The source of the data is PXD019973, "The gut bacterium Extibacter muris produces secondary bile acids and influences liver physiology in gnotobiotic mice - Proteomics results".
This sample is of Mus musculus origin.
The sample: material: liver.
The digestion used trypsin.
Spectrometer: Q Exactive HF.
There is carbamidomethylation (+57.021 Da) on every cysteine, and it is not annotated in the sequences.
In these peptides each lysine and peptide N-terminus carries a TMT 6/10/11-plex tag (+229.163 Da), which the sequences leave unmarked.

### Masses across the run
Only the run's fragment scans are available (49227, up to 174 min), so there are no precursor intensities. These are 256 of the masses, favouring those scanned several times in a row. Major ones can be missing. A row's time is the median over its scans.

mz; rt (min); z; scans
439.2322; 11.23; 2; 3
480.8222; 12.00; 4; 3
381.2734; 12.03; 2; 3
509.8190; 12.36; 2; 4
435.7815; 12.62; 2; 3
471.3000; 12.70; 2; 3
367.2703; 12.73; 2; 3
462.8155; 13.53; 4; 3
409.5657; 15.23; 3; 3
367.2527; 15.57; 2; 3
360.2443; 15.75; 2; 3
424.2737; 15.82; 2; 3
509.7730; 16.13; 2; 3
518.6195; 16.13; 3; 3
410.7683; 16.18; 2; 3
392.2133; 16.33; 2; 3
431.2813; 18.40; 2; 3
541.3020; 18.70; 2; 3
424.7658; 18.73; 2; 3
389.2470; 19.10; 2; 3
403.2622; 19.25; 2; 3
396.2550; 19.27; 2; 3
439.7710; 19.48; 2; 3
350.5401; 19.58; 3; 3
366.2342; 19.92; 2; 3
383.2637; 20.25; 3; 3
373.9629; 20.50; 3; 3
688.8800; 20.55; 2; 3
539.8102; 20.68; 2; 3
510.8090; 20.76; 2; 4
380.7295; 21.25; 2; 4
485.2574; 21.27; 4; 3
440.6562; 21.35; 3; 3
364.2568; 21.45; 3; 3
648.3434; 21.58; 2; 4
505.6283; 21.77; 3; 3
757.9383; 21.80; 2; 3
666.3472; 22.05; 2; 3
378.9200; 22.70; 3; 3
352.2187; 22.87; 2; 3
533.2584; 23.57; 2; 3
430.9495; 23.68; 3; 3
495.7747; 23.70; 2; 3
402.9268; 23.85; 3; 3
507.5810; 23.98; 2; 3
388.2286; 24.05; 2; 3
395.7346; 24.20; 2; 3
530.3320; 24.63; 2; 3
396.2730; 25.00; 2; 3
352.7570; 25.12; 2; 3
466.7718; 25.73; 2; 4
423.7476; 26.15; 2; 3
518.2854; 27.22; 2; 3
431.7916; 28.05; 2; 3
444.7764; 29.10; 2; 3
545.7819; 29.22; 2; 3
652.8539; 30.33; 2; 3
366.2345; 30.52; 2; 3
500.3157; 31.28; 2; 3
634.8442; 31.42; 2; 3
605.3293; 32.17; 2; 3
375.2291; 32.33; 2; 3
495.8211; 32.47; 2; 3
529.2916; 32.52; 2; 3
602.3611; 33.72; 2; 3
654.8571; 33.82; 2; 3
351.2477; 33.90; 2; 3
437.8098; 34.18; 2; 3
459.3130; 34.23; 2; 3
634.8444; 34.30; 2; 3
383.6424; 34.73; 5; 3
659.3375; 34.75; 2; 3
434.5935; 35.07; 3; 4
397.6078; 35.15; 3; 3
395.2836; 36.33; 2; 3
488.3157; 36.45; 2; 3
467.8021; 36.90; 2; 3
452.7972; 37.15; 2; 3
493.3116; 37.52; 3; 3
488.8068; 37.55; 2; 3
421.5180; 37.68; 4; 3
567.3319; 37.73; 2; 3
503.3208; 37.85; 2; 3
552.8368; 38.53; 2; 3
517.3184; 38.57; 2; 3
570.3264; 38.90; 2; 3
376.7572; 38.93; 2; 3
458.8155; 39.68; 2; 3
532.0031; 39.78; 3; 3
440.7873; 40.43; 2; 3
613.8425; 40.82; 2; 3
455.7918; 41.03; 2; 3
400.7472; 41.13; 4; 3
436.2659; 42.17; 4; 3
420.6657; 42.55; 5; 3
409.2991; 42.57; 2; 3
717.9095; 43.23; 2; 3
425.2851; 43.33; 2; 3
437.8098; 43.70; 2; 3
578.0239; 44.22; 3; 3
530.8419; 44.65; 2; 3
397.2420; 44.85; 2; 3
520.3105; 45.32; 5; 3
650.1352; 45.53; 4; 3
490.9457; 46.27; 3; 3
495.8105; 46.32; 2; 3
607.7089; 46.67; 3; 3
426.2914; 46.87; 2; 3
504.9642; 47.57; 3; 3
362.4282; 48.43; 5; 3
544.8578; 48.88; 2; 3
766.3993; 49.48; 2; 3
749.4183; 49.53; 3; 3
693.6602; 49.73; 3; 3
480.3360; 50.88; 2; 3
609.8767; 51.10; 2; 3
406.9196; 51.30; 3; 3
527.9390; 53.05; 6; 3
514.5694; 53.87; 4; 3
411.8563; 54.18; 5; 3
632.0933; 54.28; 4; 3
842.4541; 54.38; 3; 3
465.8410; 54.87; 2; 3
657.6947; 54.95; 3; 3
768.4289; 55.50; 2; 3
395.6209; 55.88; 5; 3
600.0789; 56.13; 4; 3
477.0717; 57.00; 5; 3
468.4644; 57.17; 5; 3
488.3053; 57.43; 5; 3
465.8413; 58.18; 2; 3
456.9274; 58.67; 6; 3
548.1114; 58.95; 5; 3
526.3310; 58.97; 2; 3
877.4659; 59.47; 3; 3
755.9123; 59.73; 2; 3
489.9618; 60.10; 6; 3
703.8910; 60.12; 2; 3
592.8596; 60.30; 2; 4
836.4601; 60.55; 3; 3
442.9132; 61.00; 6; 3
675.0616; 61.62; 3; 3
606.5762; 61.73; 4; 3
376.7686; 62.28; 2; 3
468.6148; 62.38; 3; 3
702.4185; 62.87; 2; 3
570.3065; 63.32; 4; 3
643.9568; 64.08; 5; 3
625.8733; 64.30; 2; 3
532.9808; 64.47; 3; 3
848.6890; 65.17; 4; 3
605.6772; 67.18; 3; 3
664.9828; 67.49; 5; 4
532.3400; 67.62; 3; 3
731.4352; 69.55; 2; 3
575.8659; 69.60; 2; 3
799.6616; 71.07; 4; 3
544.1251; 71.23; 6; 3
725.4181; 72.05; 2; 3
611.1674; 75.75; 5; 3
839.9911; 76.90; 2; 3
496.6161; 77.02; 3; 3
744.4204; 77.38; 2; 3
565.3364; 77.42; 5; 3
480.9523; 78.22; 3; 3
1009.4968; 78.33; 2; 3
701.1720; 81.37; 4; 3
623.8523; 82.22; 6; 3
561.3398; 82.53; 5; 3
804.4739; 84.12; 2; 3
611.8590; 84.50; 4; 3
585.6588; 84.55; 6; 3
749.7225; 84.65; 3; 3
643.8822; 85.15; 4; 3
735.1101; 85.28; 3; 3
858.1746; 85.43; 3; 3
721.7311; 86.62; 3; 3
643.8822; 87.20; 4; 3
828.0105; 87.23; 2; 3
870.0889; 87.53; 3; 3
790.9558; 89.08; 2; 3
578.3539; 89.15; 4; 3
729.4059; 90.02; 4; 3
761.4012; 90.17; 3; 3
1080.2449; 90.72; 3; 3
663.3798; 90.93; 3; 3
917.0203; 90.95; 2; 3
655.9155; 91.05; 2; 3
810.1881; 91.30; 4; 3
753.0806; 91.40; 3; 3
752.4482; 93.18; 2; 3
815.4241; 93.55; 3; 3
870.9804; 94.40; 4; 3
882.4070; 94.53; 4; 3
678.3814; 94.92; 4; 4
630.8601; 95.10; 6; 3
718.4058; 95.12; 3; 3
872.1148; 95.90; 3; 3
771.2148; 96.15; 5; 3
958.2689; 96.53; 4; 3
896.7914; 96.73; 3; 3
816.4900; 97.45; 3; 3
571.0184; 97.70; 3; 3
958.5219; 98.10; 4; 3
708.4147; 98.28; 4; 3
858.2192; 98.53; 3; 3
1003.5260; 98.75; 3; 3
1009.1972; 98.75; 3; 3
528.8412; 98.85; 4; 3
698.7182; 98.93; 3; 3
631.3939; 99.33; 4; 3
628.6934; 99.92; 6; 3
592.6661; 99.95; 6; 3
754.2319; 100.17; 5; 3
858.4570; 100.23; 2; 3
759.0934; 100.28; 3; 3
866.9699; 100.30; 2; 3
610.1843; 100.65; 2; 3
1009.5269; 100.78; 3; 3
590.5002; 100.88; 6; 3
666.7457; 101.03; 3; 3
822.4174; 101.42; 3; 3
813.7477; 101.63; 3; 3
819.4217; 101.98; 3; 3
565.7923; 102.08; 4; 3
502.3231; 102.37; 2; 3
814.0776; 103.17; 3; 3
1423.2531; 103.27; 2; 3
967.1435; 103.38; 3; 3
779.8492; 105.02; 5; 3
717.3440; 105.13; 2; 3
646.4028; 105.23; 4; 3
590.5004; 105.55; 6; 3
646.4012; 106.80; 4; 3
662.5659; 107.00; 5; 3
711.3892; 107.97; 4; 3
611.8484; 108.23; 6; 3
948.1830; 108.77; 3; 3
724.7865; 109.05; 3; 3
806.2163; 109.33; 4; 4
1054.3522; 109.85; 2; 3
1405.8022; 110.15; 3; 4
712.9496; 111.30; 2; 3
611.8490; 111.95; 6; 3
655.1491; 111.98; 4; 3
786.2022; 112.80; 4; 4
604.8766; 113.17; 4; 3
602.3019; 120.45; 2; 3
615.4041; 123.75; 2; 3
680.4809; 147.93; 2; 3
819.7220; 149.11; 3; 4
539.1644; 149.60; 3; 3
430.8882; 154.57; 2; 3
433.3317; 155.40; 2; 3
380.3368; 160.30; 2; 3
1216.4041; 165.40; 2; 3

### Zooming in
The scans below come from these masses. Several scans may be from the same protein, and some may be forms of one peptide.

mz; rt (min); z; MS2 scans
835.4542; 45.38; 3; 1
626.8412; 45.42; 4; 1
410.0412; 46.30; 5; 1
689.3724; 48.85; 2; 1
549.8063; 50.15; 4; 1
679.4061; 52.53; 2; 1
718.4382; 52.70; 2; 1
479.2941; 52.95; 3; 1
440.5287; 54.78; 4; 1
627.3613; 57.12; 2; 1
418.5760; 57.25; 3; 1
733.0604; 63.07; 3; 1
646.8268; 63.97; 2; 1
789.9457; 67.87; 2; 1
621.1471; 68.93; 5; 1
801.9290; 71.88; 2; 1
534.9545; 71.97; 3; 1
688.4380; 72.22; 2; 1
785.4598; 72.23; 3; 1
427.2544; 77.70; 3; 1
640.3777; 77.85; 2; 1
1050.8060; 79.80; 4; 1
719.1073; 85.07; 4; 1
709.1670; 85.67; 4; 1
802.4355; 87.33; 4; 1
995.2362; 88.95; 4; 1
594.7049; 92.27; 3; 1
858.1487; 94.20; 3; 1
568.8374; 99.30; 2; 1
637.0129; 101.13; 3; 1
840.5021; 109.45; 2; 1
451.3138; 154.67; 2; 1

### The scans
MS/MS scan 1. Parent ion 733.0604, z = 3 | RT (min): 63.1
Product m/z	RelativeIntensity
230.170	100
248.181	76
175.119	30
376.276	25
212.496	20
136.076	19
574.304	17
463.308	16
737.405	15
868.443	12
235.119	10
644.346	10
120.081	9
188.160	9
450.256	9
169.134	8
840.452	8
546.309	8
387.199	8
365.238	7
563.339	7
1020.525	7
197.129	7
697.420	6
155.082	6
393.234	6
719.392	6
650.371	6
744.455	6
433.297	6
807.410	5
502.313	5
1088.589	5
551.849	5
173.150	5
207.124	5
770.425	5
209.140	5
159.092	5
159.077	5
Ion assignments: {"175.119": "y(1) +R", "387.199": "y(3) +PD", "744.455": "y(4) +K", "1088.589": "y(7) +SQE", "393.234": "b(1) +Y", "450.256": "b(2) +G", "563.339": "b(3) +I", "650.371": "b(4) +S", "737.405": "b(5) +S", "868.443": "b(6) +M", "719.392": "b(5)-H2O", "365.238": "a(1)", "840.452": "a(6)", "136.076": "imm Y", "230.170": "tag ion"}
Putative peptide: YGISSMIQSQEKPDR
Assignment confidence: 99%

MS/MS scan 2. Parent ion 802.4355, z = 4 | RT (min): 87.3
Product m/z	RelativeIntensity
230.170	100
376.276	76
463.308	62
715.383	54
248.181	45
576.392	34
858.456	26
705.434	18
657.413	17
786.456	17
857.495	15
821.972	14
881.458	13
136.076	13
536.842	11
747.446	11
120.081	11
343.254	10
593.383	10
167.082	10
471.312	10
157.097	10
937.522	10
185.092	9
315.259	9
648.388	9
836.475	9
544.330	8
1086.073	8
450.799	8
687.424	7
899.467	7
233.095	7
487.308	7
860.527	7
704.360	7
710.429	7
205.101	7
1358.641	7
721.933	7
Ion assignments: {"376.276": "y(1) +K", "463.308": "y(2) +S", "576.392": "y(3) +L", "705.434": "y(4) +E", "836.475": "y(5) +M", "937.522": "y(6) +T", "343.254": "b(1) +I", "471.312": "b(2) +Q", "715.383": "b(4) +ED", "899.467": "b(6) +PS", "1358.641": "b(10)", "858.456": "b(11)++ +K", "1086.073": "b(16)++", "687.424": "y(4)-H2O", "881.458": "b(6)-H2O", "315.259": "a(1)", "157.097": "internal PS-CO", "167.082": "internal PS-H2O", "185.092": "internal PS", "205.101": "internal TM-CO", "233.095": "internal TM", "487.308": "internal EK", "544.330": "internal GEK", "704.360": "internal CGEK", "230.170": "tag ion"}
Putative peptide: IQEDPSLCGEKPSISAVTMELSK
Assignment confidence: 99%

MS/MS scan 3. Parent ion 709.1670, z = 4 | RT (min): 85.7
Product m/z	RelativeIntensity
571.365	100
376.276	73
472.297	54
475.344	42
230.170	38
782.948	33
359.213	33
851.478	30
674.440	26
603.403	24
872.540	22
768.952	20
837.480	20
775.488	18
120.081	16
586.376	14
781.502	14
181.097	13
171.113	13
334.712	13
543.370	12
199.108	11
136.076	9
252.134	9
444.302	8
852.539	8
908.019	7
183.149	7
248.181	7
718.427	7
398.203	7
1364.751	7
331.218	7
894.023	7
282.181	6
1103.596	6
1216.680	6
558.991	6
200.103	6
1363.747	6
Ion assignments: {"376.276": "y(1) +K", "475.344": "y(2) +V", "603.403": "y(3) +Q", "674.440": "y(4) +A", "775.488": "y(5) +T", "872.540": "y(6) +P", "359.213": "b(1) +E", "472.297": "b(2) +L", "571.365": "b(3) +V", "781.502": "b(5) +PI", "852.539": "b(6) +A", "718.427": "b(11)++", "782.948": "b(12)++ +E", "851.478": "b(13)++ +H", "908.019": "b(14)++ +L", "586.376": "y(3)-NH3", "768.952": "y(11)-H2O++", "331.218": "a(1)", "444.302": "a(2)", "543.370": "a(3)", "171.113": "internal PT-CO", "181.097": "internal PT-H2O", "199.108": "internal PT", "200.103": "internal AQ", "282.181": "internal PIA", "398.203": "internal PTAQ", "120.081": "imm F", "230.170": "tag ion"}
Putative peptide: ELVPIAAQLDREHLFPTAQVK
Assignment confidence: 99%

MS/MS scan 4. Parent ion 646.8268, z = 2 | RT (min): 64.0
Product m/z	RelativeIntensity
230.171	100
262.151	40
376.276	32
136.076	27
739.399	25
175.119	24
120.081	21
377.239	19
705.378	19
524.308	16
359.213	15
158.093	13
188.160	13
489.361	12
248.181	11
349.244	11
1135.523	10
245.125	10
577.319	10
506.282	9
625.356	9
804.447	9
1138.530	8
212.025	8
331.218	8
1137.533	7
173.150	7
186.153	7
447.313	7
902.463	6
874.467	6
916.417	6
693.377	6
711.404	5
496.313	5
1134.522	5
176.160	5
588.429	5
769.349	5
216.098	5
Ion assignments: {"175.119": "y(1) +R", "262.151": "y(2) +S", "769.349": "y(6)", "916.417": "y(7) +F", "377.239": "b(1) +F", "524.308": "b(2) +F", "625.356": "b(3) +T", "739.399": "b(4) +N", "902.463": "b(5) +Y", "158.093": "y(1)-NH3", "245.125": "y(2)-NH3", "349.244": "a(1)", "496.313": "a(2)", "711.404": "a(4)", "874.467": "a(5)", "216.098": "internal TN", "120.081": "imm F", "136.076": "imm Y", "230.171": "tag ion"}
Putative peptide: FFTNYESR
Assignment confidence: 99%
Likely also present: EFAQVIK, charge 2, m/z 646.90; its peaks: y(1) 376.276, y(2) 489.361, b(2) 506.282, b(3) 577.319, y(3) 588.429, b(4) 705.378, b(5) 804.447

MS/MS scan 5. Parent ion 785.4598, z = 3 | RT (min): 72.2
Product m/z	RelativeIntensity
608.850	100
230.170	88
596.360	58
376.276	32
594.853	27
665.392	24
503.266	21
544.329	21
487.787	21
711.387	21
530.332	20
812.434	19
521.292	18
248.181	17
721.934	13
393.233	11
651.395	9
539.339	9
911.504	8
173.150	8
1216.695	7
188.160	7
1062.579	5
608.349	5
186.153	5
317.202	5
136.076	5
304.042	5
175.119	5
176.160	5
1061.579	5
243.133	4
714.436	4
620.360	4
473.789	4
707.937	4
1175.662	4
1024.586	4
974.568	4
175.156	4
Ion assignments: {"376.276": "y(1) +K", "539.339": "y(2) +Y", "596.360": "y(3) +G", "711.387": "y(4) +N[Deamidated]", "812.434": "y(5) +T", "911.504": "y(6) +V", "1024.586": "y(7) +I", "317.202": "b(1) +S", "503.266": "b(3) +AD", "974.568": "b(5) +KN", "487.787": "b(5)++", "544.329": "b(6)++ +L", "1216.695": "b(7) +E", "608.850": "b(7)++", "665.392": "b(8)++ +I", "721.934": "b(9)++ +I", "243.133": "internal LE", "714.436": "internal KNLE", "136.076": "imm Y", "230.170": "tag ion"}
Putative peptide: SADKNLEIIVTN[Deamidated]GYK picked at isotope +1
Assignment confidence: 90%

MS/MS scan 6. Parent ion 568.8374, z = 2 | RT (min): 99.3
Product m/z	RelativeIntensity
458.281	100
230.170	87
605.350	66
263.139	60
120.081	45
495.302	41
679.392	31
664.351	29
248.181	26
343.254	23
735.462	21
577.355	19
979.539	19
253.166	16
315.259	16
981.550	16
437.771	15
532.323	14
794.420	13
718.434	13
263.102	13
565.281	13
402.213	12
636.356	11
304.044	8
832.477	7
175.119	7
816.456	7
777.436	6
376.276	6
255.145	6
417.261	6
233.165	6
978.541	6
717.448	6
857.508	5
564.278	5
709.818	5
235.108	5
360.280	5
Ion assignments: {"263.139": "y(2) +PF", "532.323": "y(4) +LR", "679.392": "y(5) +F", "794.420": "y(6) +D", "343.254": "b(1) +L", "458.281": "b(2) +D", "605.350": "b(3) +F", "718.434": "b(4) +L", "437.771": "b(5)++ +R", "402.213": "y(3)-NH3", "857.508": "b(5)-NH3", "315.259": "a(1)", "577.355": "a(3)", "235.108": "internal DF-CO", "263.102": "internal DF", "417.261": "internal FLR", "120.081": "imm F", "230.170": "tag ion"}
Putative peptide: LDFLRPF
Assignment confidence: 98%

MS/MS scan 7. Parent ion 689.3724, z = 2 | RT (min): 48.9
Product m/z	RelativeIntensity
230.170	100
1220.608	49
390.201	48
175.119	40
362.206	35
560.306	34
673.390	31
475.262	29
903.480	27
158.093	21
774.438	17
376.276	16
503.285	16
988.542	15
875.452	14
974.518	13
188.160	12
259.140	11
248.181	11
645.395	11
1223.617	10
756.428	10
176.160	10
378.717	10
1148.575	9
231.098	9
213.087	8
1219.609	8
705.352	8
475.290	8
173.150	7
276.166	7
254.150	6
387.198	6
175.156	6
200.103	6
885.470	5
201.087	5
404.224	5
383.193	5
Ion assignments: {"175.119": "y(1) +R", "276.166": "y(2) +T", "404.224": "y(3) +Q", "475.262": "y(4) +A", "705.352": "y(6) +TE", "875.452": "y(8) +GL", "988.542": "y(9) +L", "390.201": "b(1) +C", "503.285": "b(2) +L", "560.306": "b(3) +G", "673.390": "b(4) +L", "774.438": "b(5) +T", "903.480": "b(6) +E", "974.518": "b(7) +A", "158.093": "y(1)-NH3", "259.140": "y(2)-NH3", "387.198": "y(3)-NH3", "756.428": "b(5)-H2O", "885.470": "b(6)-H2O", "362.206": "a(1)", "475.290": "a(2)", "645.395": "a(4)", "200.103": "internal AQ", "201.087": "internal EA", "213.087": "internal TE-H2O", "231.098": "internal TE", "230.170": "tag ion"}
Putative peptide: CLGLTEAQTR
Assignment confidence: 99%

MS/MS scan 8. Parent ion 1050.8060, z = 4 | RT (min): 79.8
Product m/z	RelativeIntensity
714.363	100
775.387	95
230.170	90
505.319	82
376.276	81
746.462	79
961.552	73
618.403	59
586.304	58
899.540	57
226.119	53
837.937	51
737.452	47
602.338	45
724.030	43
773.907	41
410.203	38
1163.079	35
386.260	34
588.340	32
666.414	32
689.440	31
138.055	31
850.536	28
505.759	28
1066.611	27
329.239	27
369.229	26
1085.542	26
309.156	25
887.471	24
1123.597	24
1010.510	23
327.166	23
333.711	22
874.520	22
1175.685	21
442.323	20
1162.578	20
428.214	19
Ion assignments: {"376.276": "y(1) +K", "505.319": "y(2) +E", "618.403": "y(3) +I", "689.440": "y(4) +A", "746.462": "y(5) +G", "874.520": "y(6) +Q", "961.552": "y(7) +S", "1175.685": "y(9) +TI", "588.340": "y(9)++", "329.239": "b(1) +V", "442.323": "b(2) +I", "666.414": "b(4) +SH", "333.711": "b(4)++", "737.452": "b(5) +A", "369.229": "b(5)++", "850.536": "b(6) +I", "1066.611": "b(8) +SE", "602.338": "b(9)++ +H", "773.907": "b(12)++ +VED", "837.937": "b(14)++ +AG", "887.471": "b(15)++ +V", "1085.542": "b(19)++", "724.030": "b(19)+++", "1162.578": "b(21)-H2O++", "309.156": "internal PTQ-H2O", "327.166": "internal PTQ", "428.214": "internal PTQT", "230.170": "tag ion", "1163.079": "b(21)-H2O++ M+1"}
Putative peptide: VISHAISEHVEDAGVHSGDATLMLPTQTISQGAIEK
Assignment confidence: 99%

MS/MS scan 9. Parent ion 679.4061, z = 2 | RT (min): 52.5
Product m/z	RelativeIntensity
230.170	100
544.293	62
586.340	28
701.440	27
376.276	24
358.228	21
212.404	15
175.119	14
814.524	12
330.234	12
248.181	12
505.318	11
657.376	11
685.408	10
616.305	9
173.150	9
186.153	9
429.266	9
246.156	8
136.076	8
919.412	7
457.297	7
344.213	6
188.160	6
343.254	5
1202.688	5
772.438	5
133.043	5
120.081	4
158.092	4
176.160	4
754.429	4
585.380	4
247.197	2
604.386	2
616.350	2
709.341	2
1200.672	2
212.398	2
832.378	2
Ion assignments: {"376.276": "y(1) +K", "505.318": "y(2) +E", "604.386": "y(3) +V", "701.440": "y(4) +P", "814.524": "y(5) +L", "358.228": "b(1) +Q", "429.266": "b(2) +A", "544.293": "b(3) +D", "657.376": "b(4) +L", "754.429": "b(5) +P", "330.234": "a(1)", "230.170": "tag ion"}
Putative peptide: QADLPVEK
Assignment confidence: 99%

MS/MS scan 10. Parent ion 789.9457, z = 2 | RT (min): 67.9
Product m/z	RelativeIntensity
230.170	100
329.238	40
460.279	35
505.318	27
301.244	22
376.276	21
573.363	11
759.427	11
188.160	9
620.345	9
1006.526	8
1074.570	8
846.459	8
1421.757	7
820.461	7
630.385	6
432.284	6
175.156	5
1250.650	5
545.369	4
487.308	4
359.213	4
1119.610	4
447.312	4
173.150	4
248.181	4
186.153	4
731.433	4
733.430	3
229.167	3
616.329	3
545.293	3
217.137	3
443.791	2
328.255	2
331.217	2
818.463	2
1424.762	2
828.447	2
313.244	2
Ion assignments: {"376.276": "y(1) +K", "505.318": "y(2) +E", "620.345": "y(3) +D", "733.430": "y(4) +I", "820.461": "y(5) +S", "1006.526": "y(7) +GE", "1119.610": "y(8) +I", "1250.650": "y(9) +M", "329.238": "b(1) +V", "460.279": "b(2) +M", "573.363": "b(3) +I", "630.385": "b(4) +G", "759.427": "b(5) +E", "846.459": "b(6) +S", "1074.570": "b(8) +ID", "487.308": "y(2)-H2O", "828.447": "b(6)-H2O", "301.244": "a(1)", "432.284": "a(2)", "545.369": "a(3)", "731.433": "a(5)", "818.463": "a(6)", "230.170": "tag ion"}
Putative peptide: VMIGESIDEK
Assignment confidence: 99%

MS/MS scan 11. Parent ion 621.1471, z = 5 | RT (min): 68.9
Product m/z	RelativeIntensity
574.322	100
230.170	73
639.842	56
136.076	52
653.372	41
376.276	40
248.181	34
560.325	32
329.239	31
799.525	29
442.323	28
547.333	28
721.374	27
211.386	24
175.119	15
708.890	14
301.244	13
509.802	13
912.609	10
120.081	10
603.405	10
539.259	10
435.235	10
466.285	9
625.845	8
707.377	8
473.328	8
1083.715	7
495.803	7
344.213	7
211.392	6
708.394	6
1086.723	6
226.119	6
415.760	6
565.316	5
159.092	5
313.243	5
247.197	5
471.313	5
Ion assignments: {"175.119": "y(1) +R", "435.235": "y(3) +PY", "547.333": "y(7)++", "653.372": "y(9)++ +PD", "415.760": "b(4)++", "466.285": "b(5)++ +T", "509.802": "b(6)++ +S", "574.322": "b(7)++ +E", "639.842": "b(8)++ +M", "721.374": "b(9)++ +Y", "708.394": "y(10)-H2O++", "708.890": "y(10)-NH3++", "565.316": "b(7)-H2O++", "226.119": "internal QP", "136.076": "imm Y", "230.170": "tag ion"}
Putative peptide: KGGETSEMYLIQPDTSIKPYR picked at isotope +1
Assignment confidence: 99%

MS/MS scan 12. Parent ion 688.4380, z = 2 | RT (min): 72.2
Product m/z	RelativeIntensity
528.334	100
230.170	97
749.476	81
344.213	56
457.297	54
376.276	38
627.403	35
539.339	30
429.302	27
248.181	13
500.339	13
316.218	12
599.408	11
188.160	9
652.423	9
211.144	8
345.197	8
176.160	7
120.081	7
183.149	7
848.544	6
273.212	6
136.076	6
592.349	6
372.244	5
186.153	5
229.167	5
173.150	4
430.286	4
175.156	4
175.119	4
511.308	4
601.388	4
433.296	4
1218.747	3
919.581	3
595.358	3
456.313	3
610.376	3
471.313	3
Ion assignments: {"376.276": "y(1) +K", "539.339": "y(2) +Y", "652.423": "y(3) +L", "749.476": "y(4) +P", "848.544": "y(5) +V", "919.581": "y(6) +A", "344.213": "b(1) +N", "457.297": "b(2) +L", "528.334": "b(3) +A", "627.403": "b(4) +V", "511.308": "b(3)-NH3", "610.376": "b(4)-NH3", "316.218": "a(1)", "429.302": "a(2)", "500.339": "a(3)", "599.408": "a(4)", "183.149": "internal PL-CO", "211.144": "internal PL", "136.076": "imm Y", "230.170": "tag ion"}
Putative peptide: NLAVPLYK
Assignment confidence: 99%

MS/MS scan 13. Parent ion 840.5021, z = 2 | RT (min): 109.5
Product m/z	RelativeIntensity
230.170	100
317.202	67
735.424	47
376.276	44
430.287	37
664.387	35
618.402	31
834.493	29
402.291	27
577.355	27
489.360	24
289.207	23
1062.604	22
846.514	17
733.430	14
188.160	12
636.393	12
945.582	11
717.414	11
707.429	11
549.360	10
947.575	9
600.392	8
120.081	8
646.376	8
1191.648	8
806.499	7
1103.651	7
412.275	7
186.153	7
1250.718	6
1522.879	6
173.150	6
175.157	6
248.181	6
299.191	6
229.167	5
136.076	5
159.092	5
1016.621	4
Ion assignments: {"376.276": "y(1) +K", "489.360": "y(2) +L", "618.402": "y(3) +E", "733.430": "y(4) +D", "846.514": "y(5) +L", "945.582": "y(6) +V", "1016.621": "y(7) +A", "1103.651": "y(8) +S", "1250.718": "y(9) +F", "317.202": "b(1) +S", "430.287": "b(2) +I", "577.355": "b(3) +F", "664.387": "b(4) +S", "735.424": "b(5) +A", "834.493": "b(6) +V", "947.575": "b(7) +L", "1062.604": "b(8) +D", "1191.648": "b(9) +E", "600.392": "y(3)-H2O", "412.275": "b(2)-H2O", "646.376": "b(4)-H2O", "717.414": "b(5)-H2O", "289.207": "a(1)", "402.291": "a(2)", "549.360": "a(3)", "636.393": "a(4)", "707.429": "a(5)", "806.499": "a(6)", "120.081": "imm F", "230.170": "tag ion"}
Putative peptide: SIFSAVLDELK
Assignment confidence: 99%

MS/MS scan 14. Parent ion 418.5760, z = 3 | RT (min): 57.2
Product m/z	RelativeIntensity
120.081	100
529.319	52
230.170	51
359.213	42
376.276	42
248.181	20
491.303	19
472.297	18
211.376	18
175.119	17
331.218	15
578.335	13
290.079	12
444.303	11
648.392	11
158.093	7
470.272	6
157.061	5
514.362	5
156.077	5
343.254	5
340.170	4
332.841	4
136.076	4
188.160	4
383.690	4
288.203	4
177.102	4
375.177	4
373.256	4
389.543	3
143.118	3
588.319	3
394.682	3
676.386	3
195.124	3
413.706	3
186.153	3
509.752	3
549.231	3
Ion assignments: {"376.276": "y(1) +K", "491.303": "y(2) +D", "578.335": "y(3) +S", "359.213": "b(1) +E", "472.297": "b(2) +I", "529.319": "b(3) +G", "676.386": "b(4) +F", "331.218": "a(1)", "444.303": "a(2)", "648.392": "a(4)", "120.081": "imm F", "230.170": "tag ion"}
Putative peptide: EIGFSDK
Assignment confidence: 99%

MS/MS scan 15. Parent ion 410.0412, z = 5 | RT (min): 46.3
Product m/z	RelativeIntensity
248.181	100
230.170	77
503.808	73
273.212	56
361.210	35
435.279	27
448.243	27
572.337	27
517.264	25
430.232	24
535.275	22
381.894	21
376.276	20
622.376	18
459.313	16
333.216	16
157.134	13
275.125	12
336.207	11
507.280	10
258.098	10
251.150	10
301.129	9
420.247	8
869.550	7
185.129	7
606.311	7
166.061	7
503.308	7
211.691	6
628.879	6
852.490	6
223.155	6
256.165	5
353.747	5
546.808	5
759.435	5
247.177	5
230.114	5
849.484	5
Ion assignments: none
Putative peptide: no reliable match

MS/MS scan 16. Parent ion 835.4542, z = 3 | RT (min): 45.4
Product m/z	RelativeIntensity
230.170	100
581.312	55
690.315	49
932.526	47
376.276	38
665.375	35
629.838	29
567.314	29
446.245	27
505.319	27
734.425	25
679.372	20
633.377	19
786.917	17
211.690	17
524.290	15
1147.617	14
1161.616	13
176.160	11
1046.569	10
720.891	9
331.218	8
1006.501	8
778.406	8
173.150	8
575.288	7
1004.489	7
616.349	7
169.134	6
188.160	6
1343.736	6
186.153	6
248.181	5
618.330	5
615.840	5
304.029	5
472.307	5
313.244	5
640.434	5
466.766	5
Ion assignments: {"376.276": "y(1) +K", "505.319": "y(2) +E", "633.377": "y(3) +Q", "734.425": "y(4) +T", "932.526": "y(6) +PT", "466.766": "y(6)++", "1046.569": "y(7) +N", "1147.617": "y(8) +T", "1343.736": "y(10) +PV", "331.218": "b(1) +T", "446.245": "b(2) +D", "575.288": "b(3) +E", "690.315": "b(4) +D", "524.290": "b(5)++ +K", "1161.616": "b(6) +N", "581.312": "b(6)++", "629.838": "b(7)++ +P", "679.372": "b(8)++ +V", "786.917": "b(10)++ +TN", "616.349": "y(3)-NH3", "720.891": "b(9)-H2O++", "778.406": "b(10)-NH3++", "472.307": "internal KN", "230.170": "tag ion"}
Putative peptide: TDEDKNPVTNPTTQEK
Assignment confidence: 99%

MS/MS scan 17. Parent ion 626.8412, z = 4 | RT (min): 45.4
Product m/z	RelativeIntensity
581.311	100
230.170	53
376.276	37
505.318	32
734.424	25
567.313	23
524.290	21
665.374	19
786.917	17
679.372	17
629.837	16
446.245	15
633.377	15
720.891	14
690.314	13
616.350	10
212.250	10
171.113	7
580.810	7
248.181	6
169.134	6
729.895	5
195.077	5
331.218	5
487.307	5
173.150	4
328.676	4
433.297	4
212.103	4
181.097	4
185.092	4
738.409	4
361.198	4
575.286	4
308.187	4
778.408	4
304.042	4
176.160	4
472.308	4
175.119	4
Same neutral mass as scan 16, at another charge and at about the same time. The peaks in common include that scan's b(6)++, b(7)++, b(8)++, b(10)++, y(1), y(2), y(3) and y(4).
Ion assignments: {"376.276": "y(1) +K", "505.318": "y(2) +E", "633.377": "y(3) +Q", "734.424": "y(4) +T", "331.218": "b(1) +T", "446.245": "b(2) +D", "575.286": "b(3) +E", "690.314": "b(4) +D", "524.290": "b(5)++ +K", "581.311": "b(6)++ +N", "629.837": "b(7)++ +P", "679.372": "b(8)++ +V", "729.895": "b(9)++ +T", "786.917": "b(10)++ +N", "487.307": "y(2)-H2O", "616.350": "y(3)-NH3", "308.187": "y(3)-H2O++", "720.891": "b(9)-H2O++", "778.408": "b(10)-NH3++", "212.103": "internal NP", "472.308": "internal KN", "230.170": "tag ion"}
Putative peptide: TDEDKNPVTNPTTQEK
Assignment confidence: 99%

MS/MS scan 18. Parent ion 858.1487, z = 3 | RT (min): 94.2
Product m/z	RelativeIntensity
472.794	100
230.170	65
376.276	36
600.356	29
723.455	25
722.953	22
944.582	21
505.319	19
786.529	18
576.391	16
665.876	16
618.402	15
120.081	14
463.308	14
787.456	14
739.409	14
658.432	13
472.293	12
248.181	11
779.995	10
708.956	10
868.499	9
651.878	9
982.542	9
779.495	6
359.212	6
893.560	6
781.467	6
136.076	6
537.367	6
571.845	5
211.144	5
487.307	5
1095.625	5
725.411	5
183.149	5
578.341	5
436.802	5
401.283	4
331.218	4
Ion assignments: {"376.276": "y(1) +K", "505.319": "y(2) +E", "618.402": "y(3) +L", "781.467": "y(4) +Y", "868.499": "y(5) +S", "982.542": "y(6) +N", "1095.625": "y(7) +L", "359.212": "b(1) +E", "944.582": "b(4) +KLD", "472.794": "b(4)++", "571.845": "b(6)++ +PT", "600.356": "b(7)++ +G", "665.876": "b(8)++ +M", "739.409": "b(9)++ +F", "487.307": "y(2)-H2O", "331.218": "a(1)", "120.081": "imm F", "136.076": "imm Y", "230.170": "tag ion"}
Putative peptide: EKLDPTGMFLNSYLEK
Assignment confidence: 99%

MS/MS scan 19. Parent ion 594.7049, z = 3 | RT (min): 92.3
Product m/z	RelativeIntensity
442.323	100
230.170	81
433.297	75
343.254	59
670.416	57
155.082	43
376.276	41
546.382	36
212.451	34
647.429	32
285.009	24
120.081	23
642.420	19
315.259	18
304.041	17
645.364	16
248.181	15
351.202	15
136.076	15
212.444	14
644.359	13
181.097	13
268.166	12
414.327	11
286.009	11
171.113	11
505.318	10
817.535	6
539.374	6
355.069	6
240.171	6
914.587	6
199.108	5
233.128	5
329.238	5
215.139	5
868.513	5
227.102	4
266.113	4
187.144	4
Ion assignments: {"376.276": "y(1) +K", "433.297": "y(2) +G", "546.382": "y(3) +L", "647.429": "y(4) +T", "817.535": "y(6) +GL", "914.587": "y(7) +P", "343.254": "b(1) +L", "442.323": "b(2) +V", "539.374": "b(3) +P", "670.416": "b(4) +M", "868.513": "b(6) +PT", "315.259": "a(1)", "414.327": "a(2)", "642.420": "a(4)", "155.082": "internal PG", "171.113": "internal GL", "181.097": "internal PT-H2O", "187.144": "internal LT-CO", "199.108": "internal PT", "215.139": "internal LT", "268.166": "internal PGL", "230.170": "tag ion"}
Putative peptide: LVPMPTPGLTLGK
Assignment confidence: 99%

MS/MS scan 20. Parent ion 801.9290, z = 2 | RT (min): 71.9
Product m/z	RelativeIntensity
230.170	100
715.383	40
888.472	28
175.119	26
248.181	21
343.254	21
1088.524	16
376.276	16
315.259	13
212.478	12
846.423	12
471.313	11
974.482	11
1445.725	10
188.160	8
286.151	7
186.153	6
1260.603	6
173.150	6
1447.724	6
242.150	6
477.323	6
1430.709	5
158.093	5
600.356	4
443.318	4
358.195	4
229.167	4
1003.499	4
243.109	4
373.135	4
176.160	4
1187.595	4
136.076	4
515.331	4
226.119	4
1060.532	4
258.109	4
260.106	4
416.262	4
Ion assignments: {"175.119": "y(1) +R", "416.262": "y(3) +LQ", "515.331": "y(4) +V", "888.472": "y(7) +MQN", "1003.499": "y(8) +D", "1260.603": "y(10) +QE", "343.254": "b(1) +L", "471.313": "b(2) +Q", "600.356": "b(3) +E", "715.383": "b(4) +D", "846.423": "b(5) +M", "974.482": "b(6) +Q", "1088.524": "b(7) +N", "1187.595": "b(8) +V", "158.093": "y(1)-NH3", "286.151": "y(2)-NH3", "315.259": "a(1)", "443.318": "a(2)", "1060.532": "a(7)", "242.150": "internal LQ", "243.109": "internal QN", "258.109": "internal QE", "260.106": "internal MQ", "373.135": "internal QED", "230.170": "tag ion"}
Putative peptide: LQEDMQNVLQR
Assignment confidence: 99%

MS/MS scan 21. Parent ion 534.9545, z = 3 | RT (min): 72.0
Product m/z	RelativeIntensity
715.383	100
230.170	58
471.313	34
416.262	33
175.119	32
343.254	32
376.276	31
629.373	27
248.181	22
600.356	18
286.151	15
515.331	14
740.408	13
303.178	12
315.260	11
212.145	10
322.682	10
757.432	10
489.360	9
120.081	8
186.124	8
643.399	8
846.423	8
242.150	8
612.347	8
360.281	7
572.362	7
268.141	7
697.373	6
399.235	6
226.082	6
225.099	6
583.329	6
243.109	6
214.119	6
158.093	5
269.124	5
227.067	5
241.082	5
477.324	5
The same neutral mass as scan 20, in a different charge state and at about the same time. Recurring here: that scan's b(1), b(2), b(3), b(4), b(5), y(1), y(3) and y(4).
Ion assignments: {"175.119": "y(1) +R", "303.178": "y(2) +Q", "416.262": "y(3) +L", "515.331": "y(4) +V", "629.373": "y(5) +N", "757.432": "y(6) +Q", "343.254": "b(1) +L", "471.313": "b(2) +Q", "600.356": "b(3) +E", "715.383": "b(4) +D", "846.423": "b(5) +M", "158.093": "y(1)-NH3", "286.151": "y(2)-NH3", "399.235": "y(3)-NH3", "612.347": "y(5)-NH3", "740.408": "y(6)-NH3", "583.329": "b(3)-NH3", "697.373": "b(4)-H2O", "315.260": "a(1)", "572.362": "a(3)", "186.124": "internal NV-CO", "214.119": "internal NV", "242.150": "internal LQ", "243.109": "internal QN", "230.170": "tag ion"}
Putative peptide: LQEDMQNVLQR
Assignment confidence: 99%

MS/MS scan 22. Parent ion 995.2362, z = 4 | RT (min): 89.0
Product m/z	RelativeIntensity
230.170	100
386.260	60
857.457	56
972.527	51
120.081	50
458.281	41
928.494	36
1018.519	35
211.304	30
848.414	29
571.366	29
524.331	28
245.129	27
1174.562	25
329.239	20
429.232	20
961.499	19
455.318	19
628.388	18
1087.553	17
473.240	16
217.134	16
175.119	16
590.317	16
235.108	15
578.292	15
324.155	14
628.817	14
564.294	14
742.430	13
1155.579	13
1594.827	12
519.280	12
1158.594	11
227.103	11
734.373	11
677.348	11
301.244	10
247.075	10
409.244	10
Ion assignments: none
Putative peptide: no reliable match

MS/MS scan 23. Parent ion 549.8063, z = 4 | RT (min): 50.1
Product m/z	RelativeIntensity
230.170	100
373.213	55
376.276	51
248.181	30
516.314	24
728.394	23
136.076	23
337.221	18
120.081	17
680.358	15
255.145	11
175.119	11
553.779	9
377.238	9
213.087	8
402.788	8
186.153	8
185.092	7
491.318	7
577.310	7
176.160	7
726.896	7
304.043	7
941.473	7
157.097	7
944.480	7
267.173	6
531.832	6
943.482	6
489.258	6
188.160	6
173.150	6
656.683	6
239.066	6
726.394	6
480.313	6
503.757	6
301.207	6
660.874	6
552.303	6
Ion assignments: {"376.276": "y(1) +K", "402.788": "y(3)++ +AK", "531.832": "y(5)++ +EE", "660.874": "y(7)++ +EE", "726.394": "y(8)++ +M", "377.238": "b(1) +F", "267.173": "b(2)++ +R", "373.213": "b(4)++ +PD", "516.314": "b(2)-NH3", "728.394": "b(4)-NH3", "120.081": "imm F", "230.170": "tag ion", "726.896": "y(8)++ M+1"}
Putative peptide: FRPDMEEEEAKK
Assignment confidence: 99%

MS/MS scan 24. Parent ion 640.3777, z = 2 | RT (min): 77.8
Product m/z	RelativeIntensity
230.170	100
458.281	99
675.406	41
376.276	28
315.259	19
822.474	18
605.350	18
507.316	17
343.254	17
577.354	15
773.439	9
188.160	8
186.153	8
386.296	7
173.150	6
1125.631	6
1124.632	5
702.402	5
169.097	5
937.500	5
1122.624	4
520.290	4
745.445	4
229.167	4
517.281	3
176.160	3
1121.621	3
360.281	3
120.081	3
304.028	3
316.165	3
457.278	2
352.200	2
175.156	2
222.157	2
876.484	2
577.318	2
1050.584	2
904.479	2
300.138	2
Ion assignments: {"376.276": "y(1) +K", "507.316": "y(2) +M", "675.406": "y(4) +PA", "822.474": "y(5) +F", "937.500": "y(6) +D", "343.254": "b(1) +L", "458.281": "b(2) +D", "605.350": "b(3) +F", "702.402": "b(4) +P", "773.439": "b(5) +A", "904.479": "b(6) +M", "315.259": "a(1)", "577.354": "a(3)", "745.445": "a(5)", "876.484": "a(6)", "169.097": "internal PA", "300.138": "internal PAM", "316.165": "internal FPA", "120.081": "imm F", "230.170": "tag ion"}
Putative peptide: LDFPAMK
Assignment confidence: 99%

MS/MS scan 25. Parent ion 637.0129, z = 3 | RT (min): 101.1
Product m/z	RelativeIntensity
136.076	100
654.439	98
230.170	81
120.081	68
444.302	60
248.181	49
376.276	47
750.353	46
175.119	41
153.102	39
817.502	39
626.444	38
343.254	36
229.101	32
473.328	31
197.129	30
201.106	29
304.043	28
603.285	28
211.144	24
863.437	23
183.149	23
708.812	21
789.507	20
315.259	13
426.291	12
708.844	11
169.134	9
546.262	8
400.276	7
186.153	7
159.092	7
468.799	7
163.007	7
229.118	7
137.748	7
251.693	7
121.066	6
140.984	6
Ion assignments: {"175.119": "y(1) +R", "546.262": "y(5)", "603.285": "y(6) +G", "750.353": "y(7) +F", "863.437": "y(8) +L", "343.254": "b(1) +L", "444.302": "b(2) +T", "654.439": "b(4) +PL", "817.502": "b(5) +Y", "426.291": "b(2)-H2O", "315.259": "a(1)", "626.444": "a(4)", "789.507": "a(5)", "183.149": "internal PL-CO", "201.106": "internal PM-CO", "211.144": "internal PL", "229.101": "internal PM", "120.081": "imm F", "136.076": "imm Y", "230.170": "tag ion"}
Putative peptide: LTPLYPMLFGGGQER picked at isotope +1
Assignment confidence: 99%

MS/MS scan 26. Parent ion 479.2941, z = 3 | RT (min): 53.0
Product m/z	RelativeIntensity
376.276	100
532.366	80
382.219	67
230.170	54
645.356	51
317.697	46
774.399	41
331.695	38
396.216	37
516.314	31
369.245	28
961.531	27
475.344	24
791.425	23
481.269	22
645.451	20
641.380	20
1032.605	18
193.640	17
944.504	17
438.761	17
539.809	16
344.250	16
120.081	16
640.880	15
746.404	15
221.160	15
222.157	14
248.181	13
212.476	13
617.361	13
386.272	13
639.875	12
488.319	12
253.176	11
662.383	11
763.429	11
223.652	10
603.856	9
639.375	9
Ion assignments: {"376.276": "y(1) +K", "475.344": "y(2) +V", "532.366": "y(3) +G", "645.451": "y(4) +L", "386.272": "b(1) +R", "193.640": "b(1)++", "662.383": "b(3) +FE", "331.695": "b(3)++", "791.425": "b(4) +E", "396.216": "b(4)++", "961.531": "b(6) +LG", "481.269": "b(6)++", "516.314": "b(2)-NH3", "645.356": "b(3)-NH3", "774.399": "b(4)-NH3", "944.504": "b(6)-NH3", "763.429": "a(4)", "120.081": "imm F", "230.170": "tag ion"}
Putative peptide: RFEELGVK
Assignment confidence: 99%

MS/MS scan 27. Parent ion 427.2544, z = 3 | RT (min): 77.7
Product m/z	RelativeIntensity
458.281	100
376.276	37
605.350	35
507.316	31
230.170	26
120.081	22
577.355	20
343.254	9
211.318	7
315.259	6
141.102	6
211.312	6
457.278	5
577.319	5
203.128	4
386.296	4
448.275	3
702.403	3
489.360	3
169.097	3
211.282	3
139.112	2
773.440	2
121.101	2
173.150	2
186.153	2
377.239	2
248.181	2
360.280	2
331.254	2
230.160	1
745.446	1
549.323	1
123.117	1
The same neutral mass as scan 24, at another charge and at about the same time. Shared peaks include scan 24's b(1), b(2), b(3), b(4), b(5), y(1) and y(2).
Ion assignments: {"376.276": "y(1) +K", "507.316": "y(2) +M", "343.254": "b(1) +L", "458.281": "b(2) +D", "605.350": "b(3) +F", "702.403": "b(4) +P", "773.440": "b(5) +A", "315.259": "a(1)", "577.355": "a(3)", "745.446": "a(5)", "141.102": "internal PA-CO", "169.097": "internal PA", "120.081": "imm F", "230.170": "tag ion"}
Putative peptide: LDFPAMK
Assignment confidence: 99%

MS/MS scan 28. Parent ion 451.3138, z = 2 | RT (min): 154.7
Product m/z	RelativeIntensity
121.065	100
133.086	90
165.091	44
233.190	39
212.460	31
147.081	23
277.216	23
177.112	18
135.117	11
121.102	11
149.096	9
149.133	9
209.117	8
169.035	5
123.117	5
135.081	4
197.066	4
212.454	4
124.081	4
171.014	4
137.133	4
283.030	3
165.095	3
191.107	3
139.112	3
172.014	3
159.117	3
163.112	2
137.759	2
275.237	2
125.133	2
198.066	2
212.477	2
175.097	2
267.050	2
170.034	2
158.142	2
Ion assignments: none
Putative peptide: no confident match

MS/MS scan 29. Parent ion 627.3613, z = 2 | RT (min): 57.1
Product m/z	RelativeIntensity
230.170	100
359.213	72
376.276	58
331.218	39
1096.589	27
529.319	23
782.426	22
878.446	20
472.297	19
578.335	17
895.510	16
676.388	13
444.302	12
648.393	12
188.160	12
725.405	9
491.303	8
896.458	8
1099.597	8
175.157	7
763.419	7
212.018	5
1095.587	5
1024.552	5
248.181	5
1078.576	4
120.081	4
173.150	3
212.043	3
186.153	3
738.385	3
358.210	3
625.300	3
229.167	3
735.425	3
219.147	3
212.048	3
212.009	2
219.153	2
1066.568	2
Same neutral mass as scan 14, at another charge and at about the same time. Shared peaks include that scan's b(1), b(2), b(3), b(4), y(1), y(2) and y(3).
Ion assignments: {"376.276": "y(1) +K", "491.303": "y(2) +D", "578.335": "y(3) +S", "725.405": "y(4) +F", "782.426": "y(5) +G", "895.510": "y(6) +I", "359.213": "b(1) +E", "472.297": "b(2) +I", "529.319": "b(3) +G", "676.388": "b(4) +F", "763.419": "b(5) +S", "878.446": "b(6) +D", "331.218": "a(1)", "444.302": "a(2)", "648.393": "a(4)", "735.425": "a(5)", "120.081": "imm F", "230.170": "tag ion"}
Putative peptide: EIGFSDK
Assignment confidence: 99%

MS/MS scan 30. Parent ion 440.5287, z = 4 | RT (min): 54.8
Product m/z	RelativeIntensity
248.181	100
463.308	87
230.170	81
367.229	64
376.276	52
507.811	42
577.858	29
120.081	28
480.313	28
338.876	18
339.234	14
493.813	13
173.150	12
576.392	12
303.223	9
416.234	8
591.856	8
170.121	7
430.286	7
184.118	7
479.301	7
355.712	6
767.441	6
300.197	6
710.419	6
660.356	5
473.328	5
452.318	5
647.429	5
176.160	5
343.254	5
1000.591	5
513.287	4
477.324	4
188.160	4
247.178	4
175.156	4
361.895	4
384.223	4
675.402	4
Ion assignments: none
Putative peptide: none found

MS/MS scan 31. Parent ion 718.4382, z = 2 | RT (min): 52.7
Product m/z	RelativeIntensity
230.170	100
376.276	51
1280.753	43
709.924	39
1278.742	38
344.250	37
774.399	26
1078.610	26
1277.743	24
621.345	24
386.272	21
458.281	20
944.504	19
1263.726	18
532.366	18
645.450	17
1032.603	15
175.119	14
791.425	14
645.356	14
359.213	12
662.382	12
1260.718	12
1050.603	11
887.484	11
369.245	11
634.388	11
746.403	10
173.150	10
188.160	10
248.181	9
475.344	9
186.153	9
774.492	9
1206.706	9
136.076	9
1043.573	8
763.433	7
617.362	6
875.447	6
Same neutral mass as scan 26, in a different charge state and at about the same time. The peaks in common include scan 26's b(1), b(3), b(4), y(1), y(2), y(3) and y(4).
Ion assignments: {"376.276": "y(1) +K", "475.344": "y(2) +V", "532.366": "y(3) +G", "645.450": "y(4) +L", "774.492": "y(5) +E", "1050.603": "y(7) +FE", "386.272": "b(1) +R", "662.382": "b(3) +FE", "791.425": "b(4) +E", "645.356": "b(3)-NH3", "774.399": "b(4)-NH3", "887.484": "b(5)-NH3", "944.504": "b(6)-NH3", "1043.573": "b(7)-NH3", "634.388": "a(3)", "763.433": "a(4)", "709.924": "precursor-NH3++", "230.170": "tag ion"}
Putative peptide: RFEELGVK
Assignment confidence: 99%

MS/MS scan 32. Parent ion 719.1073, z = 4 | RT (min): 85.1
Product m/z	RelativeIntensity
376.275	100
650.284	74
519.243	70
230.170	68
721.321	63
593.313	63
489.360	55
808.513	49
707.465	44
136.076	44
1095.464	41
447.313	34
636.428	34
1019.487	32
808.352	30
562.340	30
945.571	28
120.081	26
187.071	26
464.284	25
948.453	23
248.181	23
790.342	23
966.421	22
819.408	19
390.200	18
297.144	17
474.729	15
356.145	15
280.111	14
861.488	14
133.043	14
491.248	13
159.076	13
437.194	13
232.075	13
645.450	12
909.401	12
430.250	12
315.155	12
Ion assignments: {"376.275": "y(1) +K", "489.360": "y(2) +L", "636.428": "y(3) +F", "707.465": "y(4) +A", "808.513": "y(5) +T", "945.571": "y(6) +H", "390.200": "b(1) +C", "519.243": "b(2) +E", "650.284": "b(3) +M", "721.321": "b(4) +A", "808.352": "b(5) +S", "909.401": "b(6) +T", "966.421": "b(7) +G", "1095.464": "b(8) +E", "464.284": "y(6)-H2O++", "790.342": "b(5)-H2O", "491.248": "a(2)", "159.076": "internal AS", "187.071": "internal GE", "232.075": "internal AC", "120.081": "imm F", "133.043": "imm C(cam)", "230.170": "tag ion"}
Putative peptide: CEMASTGEVACFGEGIHTAFLK
Assignment confidence: 99%

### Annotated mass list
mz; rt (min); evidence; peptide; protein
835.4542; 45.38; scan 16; TDEDKNPVTNPTTQEK; Slco1b2
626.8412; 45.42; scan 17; TDEDKNPVTNPTTQEK; Slco1b2
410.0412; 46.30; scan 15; unknown; -
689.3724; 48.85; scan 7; CLGLTEAQTR; Cps1
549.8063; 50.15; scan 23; FRPDMEEEEAKK; Psmb7
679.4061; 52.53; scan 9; QADLPVEK; Habp4
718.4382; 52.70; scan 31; RFEELGVK; Glo1
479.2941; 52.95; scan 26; RFEELGVK; Glo1
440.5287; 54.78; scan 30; unknown; -
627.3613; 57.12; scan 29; EIGFSDK; Cps1
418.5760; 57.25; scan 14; EIGFSDK; Cps1
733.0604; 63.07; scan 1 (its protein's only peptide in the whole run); YGISSMIQSQEKPDR; Dars1 (rests on one peptide)
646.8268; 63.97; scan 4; FFTNYESR; Pnpo
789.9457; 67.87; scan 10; VMIGESIDEK; Cps1
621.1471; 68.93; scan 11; KGGETSEMYLIQPDTSIKPYR picked at isotope +1; Fgb
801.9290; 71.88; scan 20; LQEDMQNVLQR; Acbd5
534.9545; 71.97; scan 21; LQEDMQNVLQR; Acbd5
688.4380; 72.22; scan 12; NLAVPLYK; Cps1
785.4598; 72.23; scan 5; SADKNLEIIVTN[Deamidated]GYK picked at isotope +1; Acbd5
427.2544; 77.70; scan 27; LDFPAMK; Glo1
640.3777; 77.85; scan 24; LDFPAMK; Glo1
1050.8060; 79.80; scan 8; VISHAISEHVEDAGVHSGDATLMLPTQTISQGAIEK; Cps1
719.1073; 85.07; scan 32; CEMASTGEVACFGEGIHTAFLK; Cps1
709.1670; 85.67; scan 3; ELVPIAAQLDREHLFPTAQVK; Acads
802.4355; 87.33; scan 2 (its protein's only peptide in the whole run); IQEDPSLCGEKPSISAVTMELSK; Commd9 (rests on one peptide)
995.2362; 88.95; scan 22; unknown; -
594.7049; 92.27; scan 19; LVPMPTPGLTLGK; Acads
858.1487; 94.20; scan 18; EKLDPTGMFLNSYLEK; Gulo
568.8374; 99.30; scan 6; LDFLRPF; Psmb7
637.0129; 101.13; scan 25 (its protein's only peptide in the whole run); LTPLYPMLFGGGQER picked at isotope +1; Scly (rests on one peptide)
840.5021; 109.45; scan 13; SIFSAVLDELK; Cps1
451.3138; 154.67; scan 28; unknown; -

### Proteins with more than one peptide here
- Scans 3 and 19: 2 peptides of Short-chain specific acyl-CoA dehydrogenase, mitochondrial (Acads, Q07417). These scans cover residues 52-72 and 214-226 of its 412 residues.
- Scans 5, 20 and 21: 2 peptides of Acyl-CoA-binding domain-containing protein 5 (Acbd5, Q5XG73). These scans cover residues 217-231 and 433-443 of its 508 residues.
- Scans 6 and 23: 2 peptides of Proteasome subunit beta type-7 (Psmb7, P70195). These scans cover residues 185-196 and 226-232 of its 277 residues.
- Scans 7, 8, 10, 12, 13, 14, 29 and 32: 7 peptides of Carbamoyl-phosphate synthase [ammonia], mitochondrial (Cps1, Q8C196). These scans cover residues 909-915, 920-929, 1063-1070, 1090-1100, 1187-1222, 1282-1291 and 1327-1348 of its 1500 residues.
- Scans 24, 26, 27 and 31: 2 peptides of Lactoylglutathione lyase (Glo1, Q9CPU0). These scans cover residues 61-67 and 141-148 of its 184 residues.